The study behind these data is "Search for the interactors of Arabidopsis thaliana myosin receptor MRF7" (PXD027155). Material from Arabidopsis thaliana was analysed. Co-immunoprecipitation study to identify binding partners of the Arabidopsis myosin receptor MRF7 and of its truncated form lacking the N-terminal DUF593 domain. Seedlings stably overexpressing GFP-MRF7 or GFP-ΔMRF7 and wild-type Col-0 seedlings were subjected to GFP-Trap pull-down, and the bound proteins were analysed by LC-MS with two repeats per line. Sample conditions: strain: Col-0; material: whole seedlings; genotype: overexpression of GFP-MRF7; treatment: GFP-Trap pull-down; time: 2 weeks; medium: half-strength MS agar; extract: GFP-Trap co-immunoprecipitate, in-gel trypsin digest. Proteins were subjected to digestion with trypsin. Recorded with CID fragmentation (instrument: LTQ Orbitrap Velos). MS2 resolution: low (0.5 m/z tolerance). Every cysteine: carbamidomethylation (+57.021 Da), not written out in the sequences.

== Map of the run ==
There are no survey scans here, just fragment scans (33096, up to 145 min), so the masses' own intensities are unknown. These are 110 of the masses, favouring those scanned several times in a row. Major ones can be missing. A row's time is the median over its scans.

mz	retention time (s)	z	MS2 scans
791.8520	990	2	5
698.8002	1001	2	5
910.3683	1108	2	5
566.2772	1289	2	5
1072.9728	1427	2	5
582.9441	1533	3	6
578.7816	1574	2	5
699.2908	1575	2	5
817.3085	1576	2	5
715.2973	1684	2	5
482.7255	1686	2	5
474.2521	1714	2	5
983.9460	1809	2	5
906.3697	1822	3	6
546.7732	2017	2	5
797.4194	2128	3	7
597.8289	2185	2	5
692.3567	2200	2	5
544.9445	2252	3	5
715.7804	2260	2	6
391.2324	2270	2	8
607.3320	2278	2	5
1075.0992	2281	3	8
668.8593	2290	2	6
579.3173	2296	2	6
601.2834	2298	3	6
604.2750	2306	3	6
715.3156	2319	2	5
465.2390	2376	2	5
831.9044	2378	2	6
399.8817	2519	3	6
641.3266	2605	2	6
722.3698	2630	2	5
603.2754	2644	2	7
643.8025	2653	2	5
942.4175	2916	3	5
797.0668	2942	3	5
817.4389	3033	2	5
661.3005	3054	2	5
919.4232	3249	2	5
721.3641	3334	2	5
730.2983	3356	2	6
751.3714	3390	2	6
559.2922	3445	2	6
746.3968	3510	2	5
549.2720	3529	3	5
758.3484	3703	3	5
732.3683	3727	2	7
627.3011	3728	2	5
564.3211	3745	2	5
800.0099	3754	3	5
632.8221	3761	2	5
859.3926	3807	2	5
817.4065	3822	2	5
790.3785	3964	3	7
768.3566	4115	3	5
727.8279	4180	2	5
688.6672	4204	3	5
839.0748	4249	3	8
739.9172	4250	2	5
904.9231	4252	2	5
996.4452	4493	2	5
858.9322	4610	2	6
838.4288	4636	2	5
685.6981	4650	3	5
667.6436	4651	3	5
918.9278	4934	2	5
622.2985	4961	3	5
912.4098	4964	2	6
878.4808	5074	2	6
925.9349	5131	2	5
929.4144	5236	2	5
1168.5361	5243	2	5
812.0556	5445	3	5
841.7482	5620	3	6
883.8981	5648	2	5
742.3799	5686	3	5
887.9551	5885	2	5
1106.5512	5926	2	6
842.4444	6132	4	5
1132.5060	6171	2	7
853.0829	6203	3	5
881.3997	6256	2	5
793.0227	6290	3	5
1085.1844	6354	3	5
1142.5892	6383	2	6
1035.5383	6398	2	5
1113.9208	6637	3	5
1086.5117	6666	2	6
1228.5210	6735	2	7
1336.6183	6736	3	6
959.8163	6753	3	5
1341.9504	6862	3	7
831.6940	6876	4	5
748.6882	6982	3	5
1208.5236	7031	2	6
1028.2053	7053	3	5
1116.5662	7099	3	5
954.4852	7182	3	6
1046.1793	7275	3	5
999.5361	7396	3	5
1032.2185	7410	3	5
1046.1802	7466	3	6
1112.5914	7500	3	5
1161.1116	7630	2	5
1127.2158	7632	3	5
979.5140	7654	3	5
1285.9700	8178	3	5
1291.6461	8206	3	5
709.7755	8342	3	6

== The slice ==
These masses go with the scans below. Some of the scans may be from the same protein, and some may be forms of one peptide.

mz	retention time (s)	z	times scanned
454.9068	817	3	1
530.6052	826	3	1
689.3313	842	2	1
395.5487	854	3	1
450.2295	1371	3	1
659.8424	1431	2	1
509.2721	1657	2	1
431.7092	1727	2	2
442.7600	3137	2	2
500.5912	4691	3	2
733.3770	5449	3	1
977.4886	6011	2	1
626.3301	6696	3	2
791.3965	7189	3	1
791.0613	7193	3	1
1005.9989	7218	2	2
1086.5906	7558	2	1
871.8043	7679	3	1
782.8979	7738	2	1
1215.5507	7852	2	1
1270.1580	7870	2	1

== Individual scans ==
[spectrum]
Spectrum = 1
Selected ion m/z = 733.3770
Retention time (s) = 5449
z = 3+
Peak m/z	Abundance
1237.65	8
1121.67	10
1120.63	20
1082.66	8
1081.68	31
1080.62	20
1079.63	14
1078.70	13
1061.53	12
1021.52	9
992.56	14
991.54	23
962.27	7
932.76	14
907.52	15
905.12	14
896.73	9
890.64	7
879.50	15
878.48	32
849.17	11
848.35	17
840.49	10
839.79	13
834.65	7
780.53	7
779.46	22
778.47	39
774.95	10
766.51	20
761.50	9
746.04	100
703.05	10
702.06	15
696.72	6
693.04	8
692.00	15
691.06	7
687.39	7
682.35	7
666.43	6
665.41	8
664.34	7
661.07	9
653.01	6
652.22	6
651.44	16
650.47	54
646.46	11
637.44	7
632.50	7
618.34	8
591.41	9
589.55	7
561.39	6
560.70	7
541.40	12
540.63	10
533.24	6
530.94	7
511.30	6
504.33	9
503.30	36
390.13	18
Marked peaks: none
Plausible peptides: not identified

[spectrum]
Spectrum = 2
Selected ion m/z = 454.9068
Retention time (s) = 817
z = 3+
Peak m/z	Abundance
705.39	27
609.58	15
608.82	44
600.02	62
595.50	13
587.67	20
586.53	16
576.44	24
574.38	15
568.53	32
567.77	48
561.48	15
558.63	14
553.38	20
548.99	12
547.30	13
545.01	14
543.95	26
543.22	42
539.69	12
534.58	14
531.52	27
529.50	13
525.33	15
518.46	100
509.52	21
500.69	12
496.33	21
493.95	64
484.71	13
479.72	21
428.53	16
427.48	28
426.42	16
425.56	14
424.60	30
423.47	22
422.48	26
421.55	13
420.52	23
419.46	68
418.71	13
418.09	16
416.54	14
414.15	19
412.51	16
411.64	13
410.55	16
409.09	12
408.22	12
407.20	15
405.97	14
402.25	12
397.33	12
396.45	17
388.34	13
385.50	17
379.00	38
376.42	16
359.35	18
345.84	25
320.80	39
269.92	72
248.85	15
Marked peaks: y3+ +VLK 359.35, y4+ +H 496.33, y5+ +G 553.38, y6++ +S 320.80, y7++ +E 385.50, y9++ +HE 518.46, y10++ +V 567.77, y10+++ 379.00, b11++ 608.82, b9-H2O++ 493.95, b11-H2O++ 600.02
Plausible peptides:
#1 EVVHEESGHVLK	almost certain, 99%

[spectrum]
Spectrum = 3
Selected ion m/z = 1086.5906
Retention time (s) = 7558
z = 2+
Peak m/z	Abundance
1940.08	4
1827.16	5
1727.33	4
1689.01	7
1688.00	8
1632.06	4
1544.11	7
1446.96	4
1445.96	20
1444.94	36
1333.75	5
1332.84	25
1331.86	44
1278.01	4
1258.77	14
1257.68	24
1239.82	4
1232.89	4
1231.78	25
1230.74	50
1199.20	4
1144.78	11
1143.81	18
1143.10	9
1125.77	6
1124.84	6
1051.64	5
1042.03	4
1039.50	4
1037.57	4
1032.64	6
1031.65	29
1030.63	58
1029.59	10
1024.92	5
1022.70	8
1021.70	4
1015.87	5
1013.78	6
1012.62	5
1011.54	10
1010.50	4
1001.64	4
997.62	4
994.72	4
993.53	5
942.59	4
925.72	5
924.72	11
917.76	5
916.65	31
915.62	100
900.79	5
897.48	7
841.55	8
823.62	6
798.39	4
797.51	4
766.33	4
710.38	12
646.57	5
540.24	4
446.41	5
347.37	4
Marked peaks: y3+ +ISK 347.37, y4+ +V 446.41, y6+ +SI 646.57, y9+ +PGD 915.62, y10+ +D 1030.63, y11+ +L 1143.81, y12+ +S 1230.74, y13+ +T 1331.86, y14+ +L 1444.94, y15+ +V 1544.11, y17+ +GS 1688.00, b8+ 841.55, b9+ +T 942.59, b10+ +S 1029.59, b12+ +LD 1257.68, y9-H2O+ 897.48, b7-H2O+ 710.38, b8-H2O+ 823.62, b9-H2O+ 924.72, b10-H2O+ 1011.54, b11-H2O+ 1124.84, b12-H2O+ 1239.82, a10+ 1001.64, y9+ iso1 916.65, b9-H2O+ iso1 925.72, y10+ iso1 1031.65, y11+ iso1 1144.78, y12+ iso1 1231.78, b12+ iso1 1258.77, y13+ iso1 1332.84, y14+ iso1 1445.96, y17+ iso1 1689.01
Plausible peptides:
#1 LEELGSVLTSLDPGDSIVISK	almost certain, 99%

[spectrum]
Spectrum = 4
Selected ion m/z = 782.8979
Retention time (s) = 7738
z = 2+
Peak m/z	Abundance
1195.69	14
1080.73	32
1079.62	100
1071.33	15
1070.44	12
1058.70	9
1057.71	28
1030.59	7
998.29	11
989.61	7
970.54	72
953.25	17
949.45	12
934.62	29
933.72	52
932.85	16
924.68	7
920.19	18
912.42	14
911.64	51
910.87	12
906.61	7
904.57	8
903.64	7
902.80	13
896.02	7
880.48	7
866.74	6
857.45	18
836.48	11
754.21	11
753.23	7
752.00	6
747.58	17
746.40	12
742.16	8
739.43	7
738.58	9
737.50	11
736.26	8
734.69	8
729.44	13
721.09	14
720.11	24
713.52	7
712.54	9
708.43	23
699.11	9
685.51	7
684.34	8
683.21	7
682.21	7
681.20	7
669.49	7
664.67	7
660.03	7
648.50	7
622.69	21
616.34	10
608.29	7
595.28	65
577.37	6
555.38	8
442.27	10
Marked peaks: y6+ 595.28, y7+ +I 708.43, y8+ +Q 836.48, y9+ +L 949.45, b5+ 616.34, b6+ +L 729.44, b7+ +Q 857.45, b8+ +I 970.54, b11+ +PGA 1195.69, y6-H2O+ 577.37
Plausible peptides:
#1 VAQWMLQIPGATSY	highly likely, 90%

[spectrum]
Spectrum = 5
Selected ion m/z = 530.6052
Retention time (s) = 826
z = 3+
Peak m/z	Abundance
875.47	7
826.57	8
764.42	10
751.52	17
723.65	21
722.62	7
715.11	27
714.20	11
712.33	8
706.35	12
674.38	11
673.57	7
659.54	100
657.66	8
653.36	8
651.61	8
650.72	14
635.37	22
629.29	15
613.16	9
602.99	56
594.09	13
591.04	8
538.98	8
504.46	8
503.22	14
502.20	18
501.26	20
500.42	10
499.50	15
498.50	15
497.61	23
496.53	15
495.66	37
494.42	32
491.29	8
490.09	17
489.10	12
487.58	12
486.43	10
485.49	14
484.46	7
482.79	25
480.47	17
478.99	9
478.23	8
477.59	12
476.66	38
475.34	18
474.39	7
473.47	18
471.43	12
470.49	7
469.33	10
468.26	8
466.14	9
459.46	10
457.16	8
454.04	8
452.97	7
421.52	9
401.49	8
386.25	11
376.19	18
Marked peaks: y3+ +TQK 376.19, y4+ +V 475.34, y5+ +C 635.37, y6+ +E 764.42, y9++ +PTN 538.98, y10++ +K 602.99, y11++ +L 659.54, y12++ +Q 723.65, b4+ 386.25, b7+ +KPT 712.33, b8+ +N 826.57, b9++ +E 478.23, b13++ 722.62
Plausible peptides:
#1 SGQLKPTNECVTQK	almost certain, 99%

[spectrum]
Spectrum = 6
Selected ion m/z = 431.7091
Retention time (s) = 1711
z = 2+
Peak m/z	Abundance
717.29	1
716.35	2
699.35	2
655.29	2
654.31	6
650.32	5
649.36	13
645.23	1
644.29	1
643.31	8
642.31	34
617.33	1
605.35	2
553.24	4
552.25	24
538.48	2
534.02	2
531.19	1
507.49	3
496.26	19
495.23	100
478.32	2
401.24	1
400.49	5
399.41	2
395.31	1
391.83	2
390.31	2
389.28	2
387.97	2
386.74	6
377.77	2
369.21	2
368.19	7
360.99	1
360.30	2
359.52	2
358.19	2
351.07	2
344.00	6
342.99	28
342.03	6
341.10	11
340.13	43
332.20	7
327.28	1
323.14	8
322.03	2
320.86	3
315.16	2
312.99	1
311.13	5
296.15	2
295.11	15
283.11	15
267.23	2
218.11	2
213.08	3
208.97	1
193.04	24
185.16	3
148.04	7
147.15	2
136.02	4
Marked peaks: y3+ +NAK 332.20, b3+ +EVN 342.99, b7-NH3+ 699.35
Plausible peptides:
#1 EVNGMNAK	about even, 50%
#2 EQAAMNAK	less likely, 10%
#3 YFGSNFK	less likely, 5%
Different peptides fit this precursor.

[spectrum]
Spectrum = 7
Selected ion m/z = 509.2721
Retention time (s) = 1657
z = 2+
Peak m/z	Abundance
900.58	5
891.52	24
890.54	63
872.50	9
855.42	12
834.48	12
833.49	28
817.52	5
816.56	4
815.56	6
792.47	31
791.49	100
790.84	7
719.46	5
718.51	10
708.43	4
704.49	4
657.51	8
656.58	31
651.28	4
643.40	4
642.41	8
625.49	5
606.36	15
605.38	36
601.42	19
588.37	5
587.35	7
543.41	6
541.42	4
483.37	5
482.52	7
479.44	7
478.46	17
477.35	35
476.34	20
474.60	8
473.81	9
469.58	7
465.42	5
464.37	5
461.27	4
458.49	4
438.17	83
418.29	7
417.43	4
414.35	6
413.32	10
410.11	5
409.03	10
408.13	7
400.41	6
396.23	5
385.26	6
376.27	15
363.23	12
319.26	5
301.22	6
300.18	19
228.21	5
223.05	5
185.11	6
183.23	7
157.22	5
Marked peaks: y3+ +GSR 319.26, y4+ +G 376.27, y5+ +T 477.35, y6+ +Q 605.38, y7+ +L 718.51, y8+ +D 833.49, y9++ +L 473.81, b2+ +AL 185.11, b3+ +D 300.18, b4+ +L 413.32, b5+ +Q 541.42, b6+ +T 642.41, y6-H2O+ 587.35, a4+ 385.26, y6+ iso1 606.36, b6+ iso1 643.40, y7+ iso1 719.46, y8+ iso1 834.48
Plausible peptides:
#1 ALDLQTGGSR	almost certain, 99%

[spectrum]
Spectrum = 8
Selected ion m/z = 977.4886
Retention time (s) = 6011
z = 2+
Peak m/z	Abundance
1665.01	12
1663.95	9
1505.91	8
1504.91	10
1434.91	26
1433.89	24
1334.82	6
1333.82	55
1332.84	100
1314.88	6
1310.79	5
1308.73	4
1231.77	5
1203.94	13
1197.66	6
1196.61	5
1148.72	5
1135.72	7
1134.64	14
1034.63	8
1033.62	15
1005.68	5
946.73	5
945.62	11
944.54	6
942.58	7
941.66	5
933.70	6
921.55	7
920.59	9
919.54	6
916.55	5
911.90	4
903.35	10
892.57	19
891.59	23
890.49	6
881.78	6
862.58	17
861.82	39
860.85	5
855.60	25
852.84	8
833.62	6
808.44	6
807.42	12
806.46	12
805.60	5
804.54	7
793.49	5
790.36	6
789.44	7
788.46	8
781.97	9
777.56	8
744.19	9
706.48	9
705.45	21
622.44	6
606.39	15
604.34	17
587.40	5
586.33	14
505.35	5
Marked peaks: y4+ 505.35, y5+ +T 606.39, y6+ +V 705.45, y7+ +V 804.54, y8+ +S 891.59, y10+ +AA 1033.62, y11+ +T 1134.64, y13+ +PT 1332.84, y14+ +T 1433.89, y15+ +A 1504.91, y16++ +A 788.46, y17++ +F 861.82, b7+ 622.44, b10+ +PTT 921.55, y9-H2O+ 944.54, y9-NH3+ 945.62, y13-H2O+ 1314.88, y15-H2O++ 744.19, b7-H2O+ 604.34, b14-H2O+ 1231.77, y6+ iso1 706.48, y9-NH3+ iso1 946.73, y10+ iso1 1034.63, y11+ iso1 1135.72, y13+ iso1 1333.82, y14+ iso1 1434.91, y15+ iso1 1505.91
Plausible peptides:
#1 SSGFAATPTTAASVVTGSWR	almost certain, 99%

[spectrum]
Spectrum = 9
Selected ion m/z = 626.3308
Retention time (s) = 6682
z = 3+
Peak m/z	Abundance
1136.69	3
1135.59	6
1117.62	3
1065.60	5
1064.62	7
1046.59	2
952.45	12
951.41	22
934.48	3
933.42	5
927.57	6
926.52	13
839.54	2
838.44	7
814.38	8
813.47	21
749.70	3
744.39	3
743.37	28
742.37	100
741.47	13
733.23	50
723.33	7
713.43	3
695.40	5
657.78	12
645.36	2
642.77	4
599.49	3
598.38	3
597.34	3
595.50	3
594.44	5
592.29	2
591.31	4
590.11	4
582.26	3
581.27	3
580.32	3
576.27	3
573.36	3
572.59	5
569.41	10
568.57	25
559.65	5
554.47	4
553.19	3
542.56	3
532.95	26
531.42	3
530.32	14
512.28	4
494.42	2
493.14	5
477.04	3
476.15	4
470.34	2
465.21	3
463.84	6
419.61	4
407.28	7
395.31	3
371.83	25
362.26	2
Marked peaks: y3+ +TNK 362.26, y5+ +PA 530.32, y6+ +D 645.36, y7+ +P 742.37, y7++ 371.83, y8+ +A 813.47, y8++ 407.28, y9+ +L 926.52, y9++ 463.84, b5+ 594.44, b6+ +F 741.47, b7+ +P 838.44, b8+ +I 951.41, b9+ +L 1064.62, b9++ 532.95, b10+ +A 1135.59, b10++ 568.57, y5-H2O+ 512.28, b5-H2O+ 576.27, b9-H2O+ 1046.59, b10-H2O+ 1117.62, y5+ iso1 531.42, y7+ iso1 743.37, y8+ iso1 814.38, b7+ iso1 839.54, y9+ iso1 927.57, b8+ iso1 952.45, b9+ iso1 1065.60
Plausible peptides:
#1 YSEITFPILAPDPATNK	almost certain, 99%

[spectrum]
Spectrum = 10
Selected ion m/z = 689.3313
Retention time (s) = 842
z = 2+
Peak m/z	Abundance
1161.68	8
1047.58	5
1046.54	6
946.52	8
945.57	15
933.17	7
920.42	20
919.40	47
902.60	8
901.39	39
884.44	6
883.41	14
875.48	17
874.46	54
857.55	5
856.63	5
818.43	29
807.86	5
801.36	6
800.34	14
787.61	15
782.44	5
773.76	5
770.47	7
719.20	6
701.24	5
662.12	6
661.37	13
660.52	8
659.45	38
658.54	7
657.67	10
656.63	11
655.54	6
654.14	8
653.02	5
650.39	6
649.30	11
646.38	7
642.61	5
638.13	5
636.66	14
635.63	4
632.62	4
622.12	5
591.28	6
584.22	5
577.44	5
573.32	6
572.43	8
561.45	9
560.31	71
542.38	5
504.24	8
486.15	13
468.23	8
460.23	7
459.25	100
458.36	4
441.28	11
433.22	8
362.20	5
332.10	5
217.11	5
Marked peaks: y3+ +SQK 362.20, y4+ +P 459.25, y5+ +T 560.31, y6+ +V 659.45, y7+ +Q 787.61, y8+ +S 874.46, y9+ +A 945.57, y10+ +T 1046.54, y11+ +D 1161.68, b2+ +SE 217.11, b3+ +D 332.10, b4+ +T 433.22, b5+ +A 504.24, b6+ +S 591.28, b7+ +Q 719.20, b8+ +V 818.43, b9+ +T 919.40, y4-H2O+ 441.28, y5-H2O+ 542.38, y7-NH3+ 770.47, b5-H2O+ 486.15, b7-H2O+ 701.24, b8-H2O+ 800.34, b9-H2O+ 901.39, y4+ iso1 460.23, y5+ iso1 561.45, y6+ iso1 660.52, y8+ iso1 875.48, b9+ iso1 920.42, y9+ iso1 946.52
Plausible peptides:
#1 SEDTASQVTPSQK	almost certain, 99%

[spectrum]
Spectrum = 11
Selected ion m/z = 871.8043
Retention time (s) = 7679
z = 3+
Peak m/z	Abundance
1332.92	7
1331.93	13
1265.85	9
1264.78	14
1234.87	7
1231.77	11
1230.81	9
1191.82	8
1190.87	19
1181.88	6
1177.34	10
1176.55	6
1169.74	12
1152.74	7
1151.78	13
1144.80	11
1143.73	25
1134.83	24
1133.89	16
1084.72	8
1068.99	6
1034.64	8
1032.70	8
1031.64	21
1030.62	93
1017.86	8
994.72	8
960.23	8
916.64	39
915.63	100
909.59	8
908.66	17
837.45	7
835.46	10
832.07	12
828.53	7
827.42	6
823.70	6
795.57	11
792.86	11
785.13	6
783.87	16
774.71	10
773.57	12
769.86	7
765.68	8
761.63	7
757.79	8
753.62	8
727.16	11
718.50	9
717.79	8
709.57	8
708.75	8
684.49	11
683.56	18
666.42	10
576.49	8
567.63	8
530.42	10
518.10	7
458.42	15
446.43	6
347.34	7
Compared with scan 3, this peptide measures about 441.22 Da heavier. Shared peaks include that scan's y3+, y4+, y9+, y10+, y11+, y12+ and y13+.
Marked peaks: y3+ +ISK 347.34, y4+ +V 446.43, y7+ +DSI 761.63, y9+ +PG 915.63, y9++ 458.42, y10+ +D 1030.62, y11+ +L 1143.73, y12+ +S 1230.81, y13+ +T 1331.93, b11+ 1169.74, b15++ 792.86, b21++ 1084.72, b23++ +VI 1190.87, b7-H2O+ 795.57, b8-H2O+ 908.66, b11-H2O+ 1151.78, b12-H2O+ 1264.78, b13-H2O++ 683.56, b14-H2O++ 727.16, b23-H2O++ 1181.88, y13++ or b6-H2O+ 666.42, y9+ iso1 916.64, y10+ iso1 1031.64, y11+ iso1 1144.80, b12-H2O+ iso1 1265.85, y13+ iso1 1332.92
Plausible peptides:
#1 EPSKLEELGSVLTSLDPGDSIVISK	highly likely, 90%

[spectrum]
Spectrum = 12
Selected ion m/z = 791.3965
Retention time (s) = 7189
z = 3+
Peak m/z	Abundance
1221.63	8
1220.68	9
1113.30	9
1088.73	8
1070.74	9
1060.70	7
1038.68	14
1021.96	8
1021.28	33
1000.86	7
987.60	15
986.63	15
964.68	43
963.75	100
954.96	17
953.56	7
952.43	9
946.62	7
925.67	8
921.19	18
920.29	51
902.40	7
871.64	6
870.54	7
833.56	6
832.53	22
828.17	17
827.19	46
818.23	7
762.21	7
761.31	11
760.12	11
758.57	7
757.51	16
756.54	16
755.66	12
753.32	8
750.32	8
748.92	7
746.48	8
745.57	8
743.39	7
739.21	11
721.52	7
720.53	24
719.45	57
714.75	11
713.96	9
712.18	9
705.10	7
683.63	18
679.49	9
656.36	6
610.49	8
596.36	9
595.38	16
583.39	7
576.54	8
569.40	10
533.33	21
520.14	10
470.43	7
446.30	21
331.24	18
Marked peaks: y3+ +PSK 331.24, y4+ +D 446.30, y5+ +S 533.33, y6+ +W 719.45, y7+ +L 832.53, y10+ +CDL 1220.68, b4+ 470.43, b5+ +V 569.40, b9+ 925.67, b10+ +L 1038.68, b10++ 520.14, b11++ +L 576.54, b12++ +C 656.36, b13++ +D 713.96, b15++ +LL 827.19, b16++ +W 920.29, b17++ +S 963.75, b18++ +D 1021.28, b20++ +PS 1113.30, b13-H2O++ 705.10, y6+ iso1 720.53, y7+ iso1 833.56, y10+ iso1 1221.63
Plausible peptides:
#1 RPTDVPDSGLLCDLLWSDPSK isolated at M+1	almost certain, 99%

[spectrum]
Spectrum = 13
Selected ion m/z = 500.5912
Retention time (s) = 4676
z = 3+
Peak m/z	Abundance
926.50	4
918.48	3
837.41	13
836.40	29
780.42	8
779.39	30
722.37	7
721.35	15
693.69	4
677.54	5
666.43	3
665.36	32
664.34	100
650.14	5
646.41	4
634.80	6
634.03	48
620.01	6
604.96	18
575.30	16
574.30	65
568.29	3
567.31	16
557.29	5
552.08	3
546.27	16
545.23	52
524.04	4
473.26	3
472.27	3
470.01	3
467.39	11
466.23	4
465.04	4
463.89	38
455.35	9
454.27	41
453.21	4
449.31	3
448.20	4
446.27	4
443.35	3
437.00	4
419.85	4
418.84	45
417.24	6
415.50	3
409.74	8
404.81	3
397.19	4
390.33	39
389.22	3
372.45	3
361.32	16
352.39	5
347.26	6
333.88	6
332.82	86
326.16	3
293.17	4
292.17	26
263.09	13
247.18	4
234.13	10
Marked peaks: y2+ +SK 234.13, y3+ +Y 397.19, y4+ +G 454.27, y5+ +L 567.31, y6+ +P 664.34, y6++ 332.82, y7+ +D 779.39, y7++ 390.33, y8+ +F 926.50, y8++ 463.89, y12++ 604.96, b2+ +KY 292.17, b3+ +P 389.22, b4+ +G 446.27, b6+ +GA 574.30, b7+ +F 721.35, b8+ +D 836.40, b8++ 418.84, b9++ +P 467.39, b12++ +LGY 634.03, y6-H2O+ 646.41, b6-NH3+ 557.29, b8-H2O++ 409.74, b7++ or a3+ 361.32, y4+ iso1 455.35, y5+ iso1 568.29, b6+ iso1 575.30, y6+ iso1 665.36, b7+ iso1 722.37, y7+ iso1 780.42, b8+ iso1 837.41
Plausible peptides:
#1 KYPGGAFDPLGYSK	almost certain, 99%

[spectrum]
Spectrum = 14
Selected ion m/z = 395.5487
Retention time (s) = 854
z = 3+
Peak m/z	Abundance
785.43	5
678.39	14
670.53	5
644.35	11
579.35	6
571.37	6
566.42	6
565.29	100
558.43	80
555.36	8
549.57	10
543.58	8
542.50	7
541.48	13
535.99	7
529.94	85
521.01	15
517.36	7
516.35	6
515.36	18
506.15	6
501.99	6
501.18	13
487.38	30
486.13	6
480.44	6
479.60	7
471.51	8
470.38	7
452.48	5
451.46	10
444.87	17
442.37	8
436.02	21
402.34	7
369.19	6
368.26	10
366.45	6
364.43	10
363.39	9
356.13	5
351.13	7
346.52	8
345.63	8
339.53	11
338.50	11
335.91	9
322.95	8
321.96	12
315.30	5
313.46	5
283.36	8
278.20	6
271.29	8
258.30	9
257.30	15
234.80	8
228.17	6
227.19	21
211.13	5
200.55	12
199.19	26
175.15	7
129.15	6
Marked peaks: y1+ +R 175.15, y4+ +DPQ 515.36, y5+ +E 644.35, y9++ 543.58, b4+ 442.37, b5+ +V 541.48, b5++ 271.29, b6+ +E 670.53, b6++ 335.91, b7+ +D 785.43, a3+ 315.30, y4+ iso1 516.35
Plausible peptides:
#1 VKDVVEDPQR	almost certain, 99%

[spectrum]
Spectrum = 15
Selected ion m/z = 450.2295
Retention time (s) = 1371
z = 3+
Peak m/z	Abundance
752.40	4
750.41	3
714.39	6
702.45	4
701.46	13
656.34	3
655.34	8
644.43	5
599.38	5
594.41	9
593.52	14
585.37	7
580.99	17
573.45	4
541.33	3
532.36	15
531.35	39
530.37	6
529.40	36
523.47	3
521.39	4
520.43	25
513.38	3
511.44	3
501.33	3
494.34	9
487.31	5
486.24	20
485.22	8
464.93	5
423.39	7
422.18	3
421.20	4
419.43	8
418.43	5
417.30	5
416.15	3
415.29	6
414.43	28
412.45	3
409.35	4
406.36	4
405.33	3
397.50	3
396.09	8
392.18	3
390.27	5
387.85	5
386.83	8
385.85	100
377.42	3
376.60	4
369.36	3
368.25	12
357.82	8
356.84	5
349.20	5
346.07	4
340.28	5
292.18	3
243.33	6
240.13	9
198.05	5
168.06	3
Marked peaks: y2+ +CR[Methyl] 349.20, y3+ +H 486.24, y4+ +I 599.38, y8++ 529.40, y9++ +K 593.52, y9+++ 396.09, b2+ +YK 292.18, b6+ 750.41, b9++ +IHC 580.99, y8-H2O++ 520.43, y3+ iso1 487.31
Plausible peptides:
#1 YKESELIHCR[Methyl]	highly likely, 90%

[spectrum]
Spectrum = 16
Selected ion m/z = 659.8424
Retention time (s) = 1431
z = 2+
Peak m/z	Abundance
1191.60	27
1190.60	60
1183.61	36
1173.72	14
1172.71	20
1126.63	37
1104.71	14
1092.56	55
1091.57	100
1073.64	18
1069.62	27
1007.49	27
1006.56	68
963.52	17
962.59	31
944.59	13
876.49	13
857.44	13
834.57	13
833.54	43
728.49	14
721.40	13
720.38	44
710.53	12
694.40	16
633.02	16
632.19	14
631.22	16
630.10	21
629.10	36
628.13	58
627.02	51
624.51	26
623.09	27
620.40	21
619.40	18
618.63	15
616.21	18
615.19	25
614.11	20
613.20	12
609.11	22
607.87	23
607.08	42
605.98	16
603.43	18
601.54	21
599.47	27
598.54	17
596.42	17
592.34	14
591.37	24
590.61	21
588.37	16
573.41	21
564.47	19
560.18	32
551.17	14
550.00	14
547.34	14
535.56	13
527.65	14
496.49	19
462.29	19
Marked peaks: y4+ 462.29, y5+ +E 591.37, y6+ +E 720.38, y7+ +I 833.54, y8+ +E 962.59, y9+ +E 1091.57, y10+ +V 1190.60, b5+ 599.47, b6+ +E 728.49, b7+ +E 857.44, b8+ +S 944.59, b10+ +VE 1172.71, b6-H2O+ 710.53, y6+ iso1 721.40, y7+ iso1 834.57, y8+ iso1 963.52, y9+ iso1 1092.56, b10+ iso1 1173.72, y10+ iso1 1191.60
Plausible peptides:
#1 KVEEIEESVEK	almost certain, 99%

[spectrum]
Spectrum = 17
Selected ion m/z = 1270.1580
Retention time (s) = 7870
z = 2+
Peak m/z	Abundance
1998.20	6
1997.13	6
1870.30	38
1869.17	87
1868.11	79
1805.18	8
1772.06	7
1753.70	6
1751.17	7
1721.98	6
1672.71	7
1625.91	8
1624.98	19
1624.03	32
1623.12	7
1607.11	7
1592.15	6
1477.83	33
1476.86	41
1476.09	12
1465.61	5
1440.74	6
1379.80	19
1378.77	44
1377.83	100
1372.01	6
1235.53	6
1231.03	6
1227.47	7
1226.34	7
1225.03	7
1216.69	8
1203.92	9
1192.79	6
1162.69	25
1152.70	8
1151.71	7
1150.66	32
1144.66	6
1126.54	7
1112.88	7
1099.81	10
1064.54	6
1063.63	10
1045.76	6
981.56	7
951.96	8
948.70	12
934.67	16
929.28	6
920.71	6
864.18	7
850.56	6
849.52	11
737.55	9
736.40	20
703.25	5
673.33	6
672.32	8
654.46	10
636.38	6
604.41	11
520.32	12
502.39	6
Marked peaks: y4+ 520.32, y6+ +SE 736.40, y7+ +I 849.52, y8+ +V 948.70, y10+ +SD 1150.66, y12+ +LN 1377.83, y13+ +V 1476.86, y14+ +F 1624.03, y16+ +PF 1868.11, y16++ 934.67, y17+ +E 1997.13, y20++ +GSG 1099.81, b7+ 672.32, b11+ 1162.69, y4-H2O+ 502.39, b7-H2O+ 654.46, b11-H2O+ 1144.66, b10+ or y9+ 1063.63, y6+ iso1 737.55, y7+ iso1 850.56, y10+ iso1 1151.71, y12+ iso1 1378.77, y13+ iso1 1477.83, y14+ iso1 1624.98, y16+ iso1 1869.17, y17+ iso1 1998.20
Plausible peptides:
#1 LLDGSGEPFFVLNSDVISEYPLK	almost certain, 99%

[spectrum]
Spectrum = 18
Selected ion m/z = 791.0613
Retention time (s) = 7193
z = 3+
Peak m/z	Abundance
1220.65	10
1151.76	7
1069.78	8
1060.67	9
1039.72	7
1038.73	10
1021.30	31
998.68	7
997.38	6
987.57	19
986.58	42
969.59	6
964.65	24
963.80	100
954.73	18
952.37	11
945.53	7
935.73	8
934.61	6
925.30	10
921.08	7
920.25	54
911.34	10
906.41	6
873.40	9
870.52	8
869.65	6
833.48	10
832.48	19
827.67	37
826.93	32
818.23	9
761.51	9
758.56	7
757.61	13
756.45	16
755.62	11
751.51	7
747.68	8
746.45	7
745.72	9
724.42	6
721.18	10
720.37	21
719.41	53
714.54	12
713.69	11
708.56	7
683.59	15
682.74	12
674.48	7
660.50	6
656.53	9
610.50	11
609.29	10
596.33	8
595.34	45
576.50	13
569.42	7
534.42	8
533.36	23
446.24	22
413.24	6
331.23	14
Marked peaks: y3+ +PSK 331.23, y4+ +D 446.24, y5+ +S 533.36, y6+ +W 719.41, y7+ +L 832.48, y8+ +L 945.53, y10+ +CD 1220.65, b5+ 569.42, b11+ 1151.76, b11++ 576.50, b12++ +C 656.53, b15++ +DLL 826.93, b16++ +W 920.25, b17++ +S 963.80, b18++ +D 1021.30, b19++ +P 1069.78, b14-H2O++ 761.51, b17-H2O++ 954.73, y9+ or b19-H2O++ 1060.67, y5+ iso1 534.42, y6+ iso1 720.37, y7+ iso1 833.48
Plausible peptides:
#1 RPTDVPDSGLLCDLLWSDPSK	almost certain, 99%

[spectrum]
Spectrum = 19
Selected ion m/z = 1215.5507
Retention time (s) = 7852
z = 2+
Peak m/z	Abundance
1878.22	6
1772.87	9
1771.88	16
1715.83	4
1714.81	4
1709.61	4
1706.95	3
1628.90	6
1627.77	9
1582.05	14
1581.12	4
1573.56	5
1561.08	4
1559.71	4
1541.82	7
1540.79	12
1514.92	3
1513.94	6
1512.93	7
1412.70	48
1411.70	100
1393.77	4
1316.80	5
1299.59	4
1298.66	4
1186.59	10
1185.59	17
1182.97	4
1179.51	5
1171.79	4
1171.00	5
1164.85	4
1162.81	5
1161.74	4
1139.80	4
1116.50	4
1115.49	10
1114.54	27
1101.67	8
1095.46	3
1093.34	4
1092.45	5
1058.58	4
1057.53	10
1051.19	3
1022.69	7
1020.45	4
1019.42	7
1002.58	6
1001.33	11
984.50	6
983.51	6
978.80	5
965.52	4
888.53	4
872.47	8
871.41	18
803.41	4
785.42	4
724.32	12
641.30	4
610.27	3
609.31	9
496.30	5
Marked peaks: y4+ 496.30, y5+ +L 609.31, y6+ +D 724.32, y7+ +F 871.41, y8+ +W 1057.53, y9+ +G 1114.54, y10+ +A 1185.59, y12+ +PE 1411.70, y13+ +E 1540.79, y14+ +S 1627.77, y15+ +S 1714.81, y16+ +G 1771.88, y19++ +SGQ 1022.69, y21++ +SA 1101.67, b9+ 803.41, b11+ +SE 1019.42, b12+ +P 1116.50, b16+ 1559.71, y12-H2O+ 1393.77, b7-H2O+ 641.30, b9-H2O+ 785.42, b11-H2O+ 1001.33, b14-H2O+ 1298.66, y5+ iso1 610.27, b11+ iso1 1020.45, y8+ iso1 1058.58, y9+ iso1 1115.49, y10+ iso1 1186.59, y12+ iso1 1412.70, y13+ iso1 1541.82, y14+ iso1 1628.90, y15+ iso1 1715.83, y16+ iso1 1772.87
Plausible peptides:
#1 DLSASGQGSSEPEAGWFDLFSSR	almost certain, 99%

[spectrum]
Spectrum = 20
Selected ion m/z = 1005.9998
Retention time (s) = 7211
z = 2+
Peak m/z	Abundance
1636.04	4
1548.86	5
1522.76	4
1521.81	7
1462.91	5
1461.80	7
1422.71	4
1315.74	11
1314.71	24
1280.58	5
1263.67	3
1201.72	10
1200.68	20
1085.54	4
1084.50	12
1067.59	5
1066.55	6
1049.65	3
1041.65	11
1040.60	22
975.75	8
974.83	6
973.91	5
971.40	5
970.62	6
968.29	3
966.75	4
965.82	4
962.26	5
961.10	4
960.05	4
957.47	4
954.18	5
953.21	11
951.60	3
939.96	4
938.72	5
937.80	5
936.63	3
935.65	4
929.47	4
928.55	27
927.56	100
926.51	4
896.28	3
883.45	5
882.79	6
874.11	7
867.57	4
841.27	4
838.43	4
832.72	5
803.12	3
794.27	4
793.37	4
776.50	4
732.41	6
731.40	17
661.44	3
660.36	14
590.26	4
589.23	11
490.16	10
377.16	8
Marked peaks: y3+ +DDK 377.16, y4+ +I 490.16, y5+ +V 589.23, y6+ +A 660.36, y7+ +A 731.40, y9+ +PV 927.56, y10+ +L 1040.60, y11+ +C 1200.68, y12+ +N 1314.71, y13+ +F 1461.80, y14+ +S 1548.86, b8+ 971.40, b9+ +L 1084.50, b11+ +PV 1280.58, b13+ +AA 1422.71, b14+ +V 1521.81, b7-H2O+ 793.37, b9-H2O+ 1066.55, b11-NH3+ 1263.67, y5+ iso1 590.26, y6+ iso1 661.44, y7+ iso1 732.41, y9+ iso1 928.55, y10+ iso1 1041.65, b9+ iso1 1085.54, y11+ iso1 1201.72, y12+ iso1 1315.74, y13+ iso1 1462.91, b14+ iso1 1522.76
Plausible peptides:
#1 VFTDSFNCLPVAAVIDDK	almost certain, 99%

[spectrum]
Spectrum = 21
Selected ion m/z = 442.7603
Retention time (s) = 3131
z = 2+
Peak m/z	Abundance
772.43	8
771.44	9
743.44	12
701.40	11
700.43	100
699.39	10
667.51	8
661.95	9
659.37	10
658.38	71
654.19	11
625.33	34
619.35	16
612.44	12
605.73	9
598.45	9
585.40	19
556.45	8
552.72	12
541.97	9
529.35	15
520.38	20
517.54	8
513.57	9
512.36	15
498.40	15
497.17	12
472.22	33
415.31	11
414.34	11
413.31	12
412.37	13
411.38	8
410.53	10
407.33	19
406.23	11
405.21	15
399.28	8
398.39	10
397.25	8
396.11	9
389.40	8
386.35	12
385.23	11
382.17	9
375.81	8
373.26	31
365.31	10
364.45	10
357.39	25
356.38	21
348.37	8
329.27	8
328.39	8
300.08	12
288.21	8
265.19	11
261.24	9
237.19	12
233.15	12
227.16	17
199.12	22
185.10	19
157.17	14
Marked peaks: none
Plausible peptides: unknown

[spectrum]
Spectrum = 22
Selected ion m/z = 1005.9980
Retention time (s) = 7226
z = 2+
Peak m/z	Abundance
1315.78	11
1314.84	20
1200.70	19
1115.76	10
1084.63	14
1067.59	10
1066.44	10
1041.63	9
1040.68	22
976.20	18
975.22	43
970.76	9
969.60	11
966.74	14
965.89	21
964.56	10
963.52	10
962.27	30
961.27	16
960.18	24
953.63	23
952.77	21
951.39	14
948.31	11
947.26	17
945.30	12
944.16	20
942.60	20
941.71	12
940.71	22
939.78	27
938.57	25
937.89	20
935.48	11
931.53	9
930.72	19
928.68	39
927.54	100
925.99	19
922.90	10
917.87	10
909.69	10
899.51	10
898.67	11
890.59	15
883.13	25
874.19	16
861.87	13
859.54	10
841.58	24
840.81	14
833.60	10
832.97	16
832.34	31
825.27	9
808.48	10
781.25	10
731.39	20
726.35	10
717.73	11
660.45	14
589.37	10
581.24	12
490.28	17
The same precursor as scan 20 and at about the same time. The peaks in common include that scan's b9+, y4+, y5+, y6+, y9+, y10+, y11+ and y12+.
Marked peaks: y4+ 490.28, y5+ +V 589.37, y6+ +A 660.45, y9+ +PVA 927.54, y10+ +L 1040.68, y11+ +C 1200.70, y12+ +N 1314.84, y15++ +DSF 832.34, y16++ +T 883.13, b9+ 1084.63, b9-H2O+ 1066.44, y7+ or y13++ 731.39, y9+ iso1 928.68, y10+ iso1 1041.63, y12+ iso1 1315.78
Plausible peptides:
#1 VFTDSFNCLPVAAVIDDK	almost certain, 99%

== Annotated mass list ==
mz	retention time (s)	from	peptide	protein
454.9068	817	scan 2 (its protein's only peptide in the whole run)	EVVHEESGHVLK	THIC (rests on one peptide)
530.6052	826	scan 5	SGQLKPTNECVTQK	SDP6
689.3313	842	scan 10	SEDTASQVTPSQK	At4g26910
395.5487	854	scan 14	VKDVVEDPQR	At4g26910
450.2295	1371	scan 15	YKESELIHCR[Methyl]	LHCA1
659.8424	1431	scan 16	KVEEIEESVEK	At3g28270
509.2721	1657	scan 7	ALDLQTGGSR	SOQ1
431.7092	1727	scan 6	EVNGMNAK (only a guess)	-
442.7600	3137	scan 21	unknown	-
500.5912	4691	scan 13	KYPGGAFDPLGYSK	LHCA1
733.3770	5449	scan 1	unknown	-
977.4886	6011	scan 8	SSGFAATPTTAASVVTGSWR	F20D10.340
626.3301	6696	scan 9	YSEITFPILAPDPATNK	petA
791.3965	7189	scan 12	RPTDVPDSGLLCDLLWSDPSK isolated at M+1	TOPP2
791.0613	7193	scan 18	RPTDVPDSGLLCDLLWSDPSK	TOPP2
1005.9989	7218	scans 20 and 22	VFTDSFNCLPVAAVIDDK	TOPP2
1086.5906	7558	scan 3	LEELGSVLTSLDPGDSIVISK	PPC3
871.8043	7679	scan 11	EPSKLEELGSVLTSLDPGDSIVISK	PPC3
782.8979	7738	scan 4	VAQWMLQIPGATSY	ADK2
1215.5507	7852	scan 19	DLSASGQGSSEPEAGWFDLFSSR	At5g16150
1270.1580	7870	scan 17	LLDGSGEPFFVLNSDVISEYPLK	CYT1

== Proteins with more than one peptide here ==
- Scans 3 and 11: 2 peptides of Phosphoenolpyruvate carboxylase 3 (PPC3, Q84VW9). These scans cover residues 72-96 of its 968 residues.
- Scans 10 and 14: 2 peptides of Dihydrolipoyllysine-residue succinyltransferase component of 2-oxoglutarate dehydrogenase complex 2, mitochondrial (At4g26910, Q8H107). These scans cover residues 169-181 and 450-459 of its 464 residues.
- Scans 12, 18, 20 and 22: 2 peptides of Serine/threonine-protein phosphatase PP1 isozyme 2 (TOPP2, P48482). These scans cover residues 157-174 and 197-217 of its 312 residues.
- Scans 13 and 15: 2 peptides of Chlorophyll a-b binding protein 6, chloroplastic (LHCA1, Q01667). These scans cover residues 83-92 and 166-179 of its 241 residues.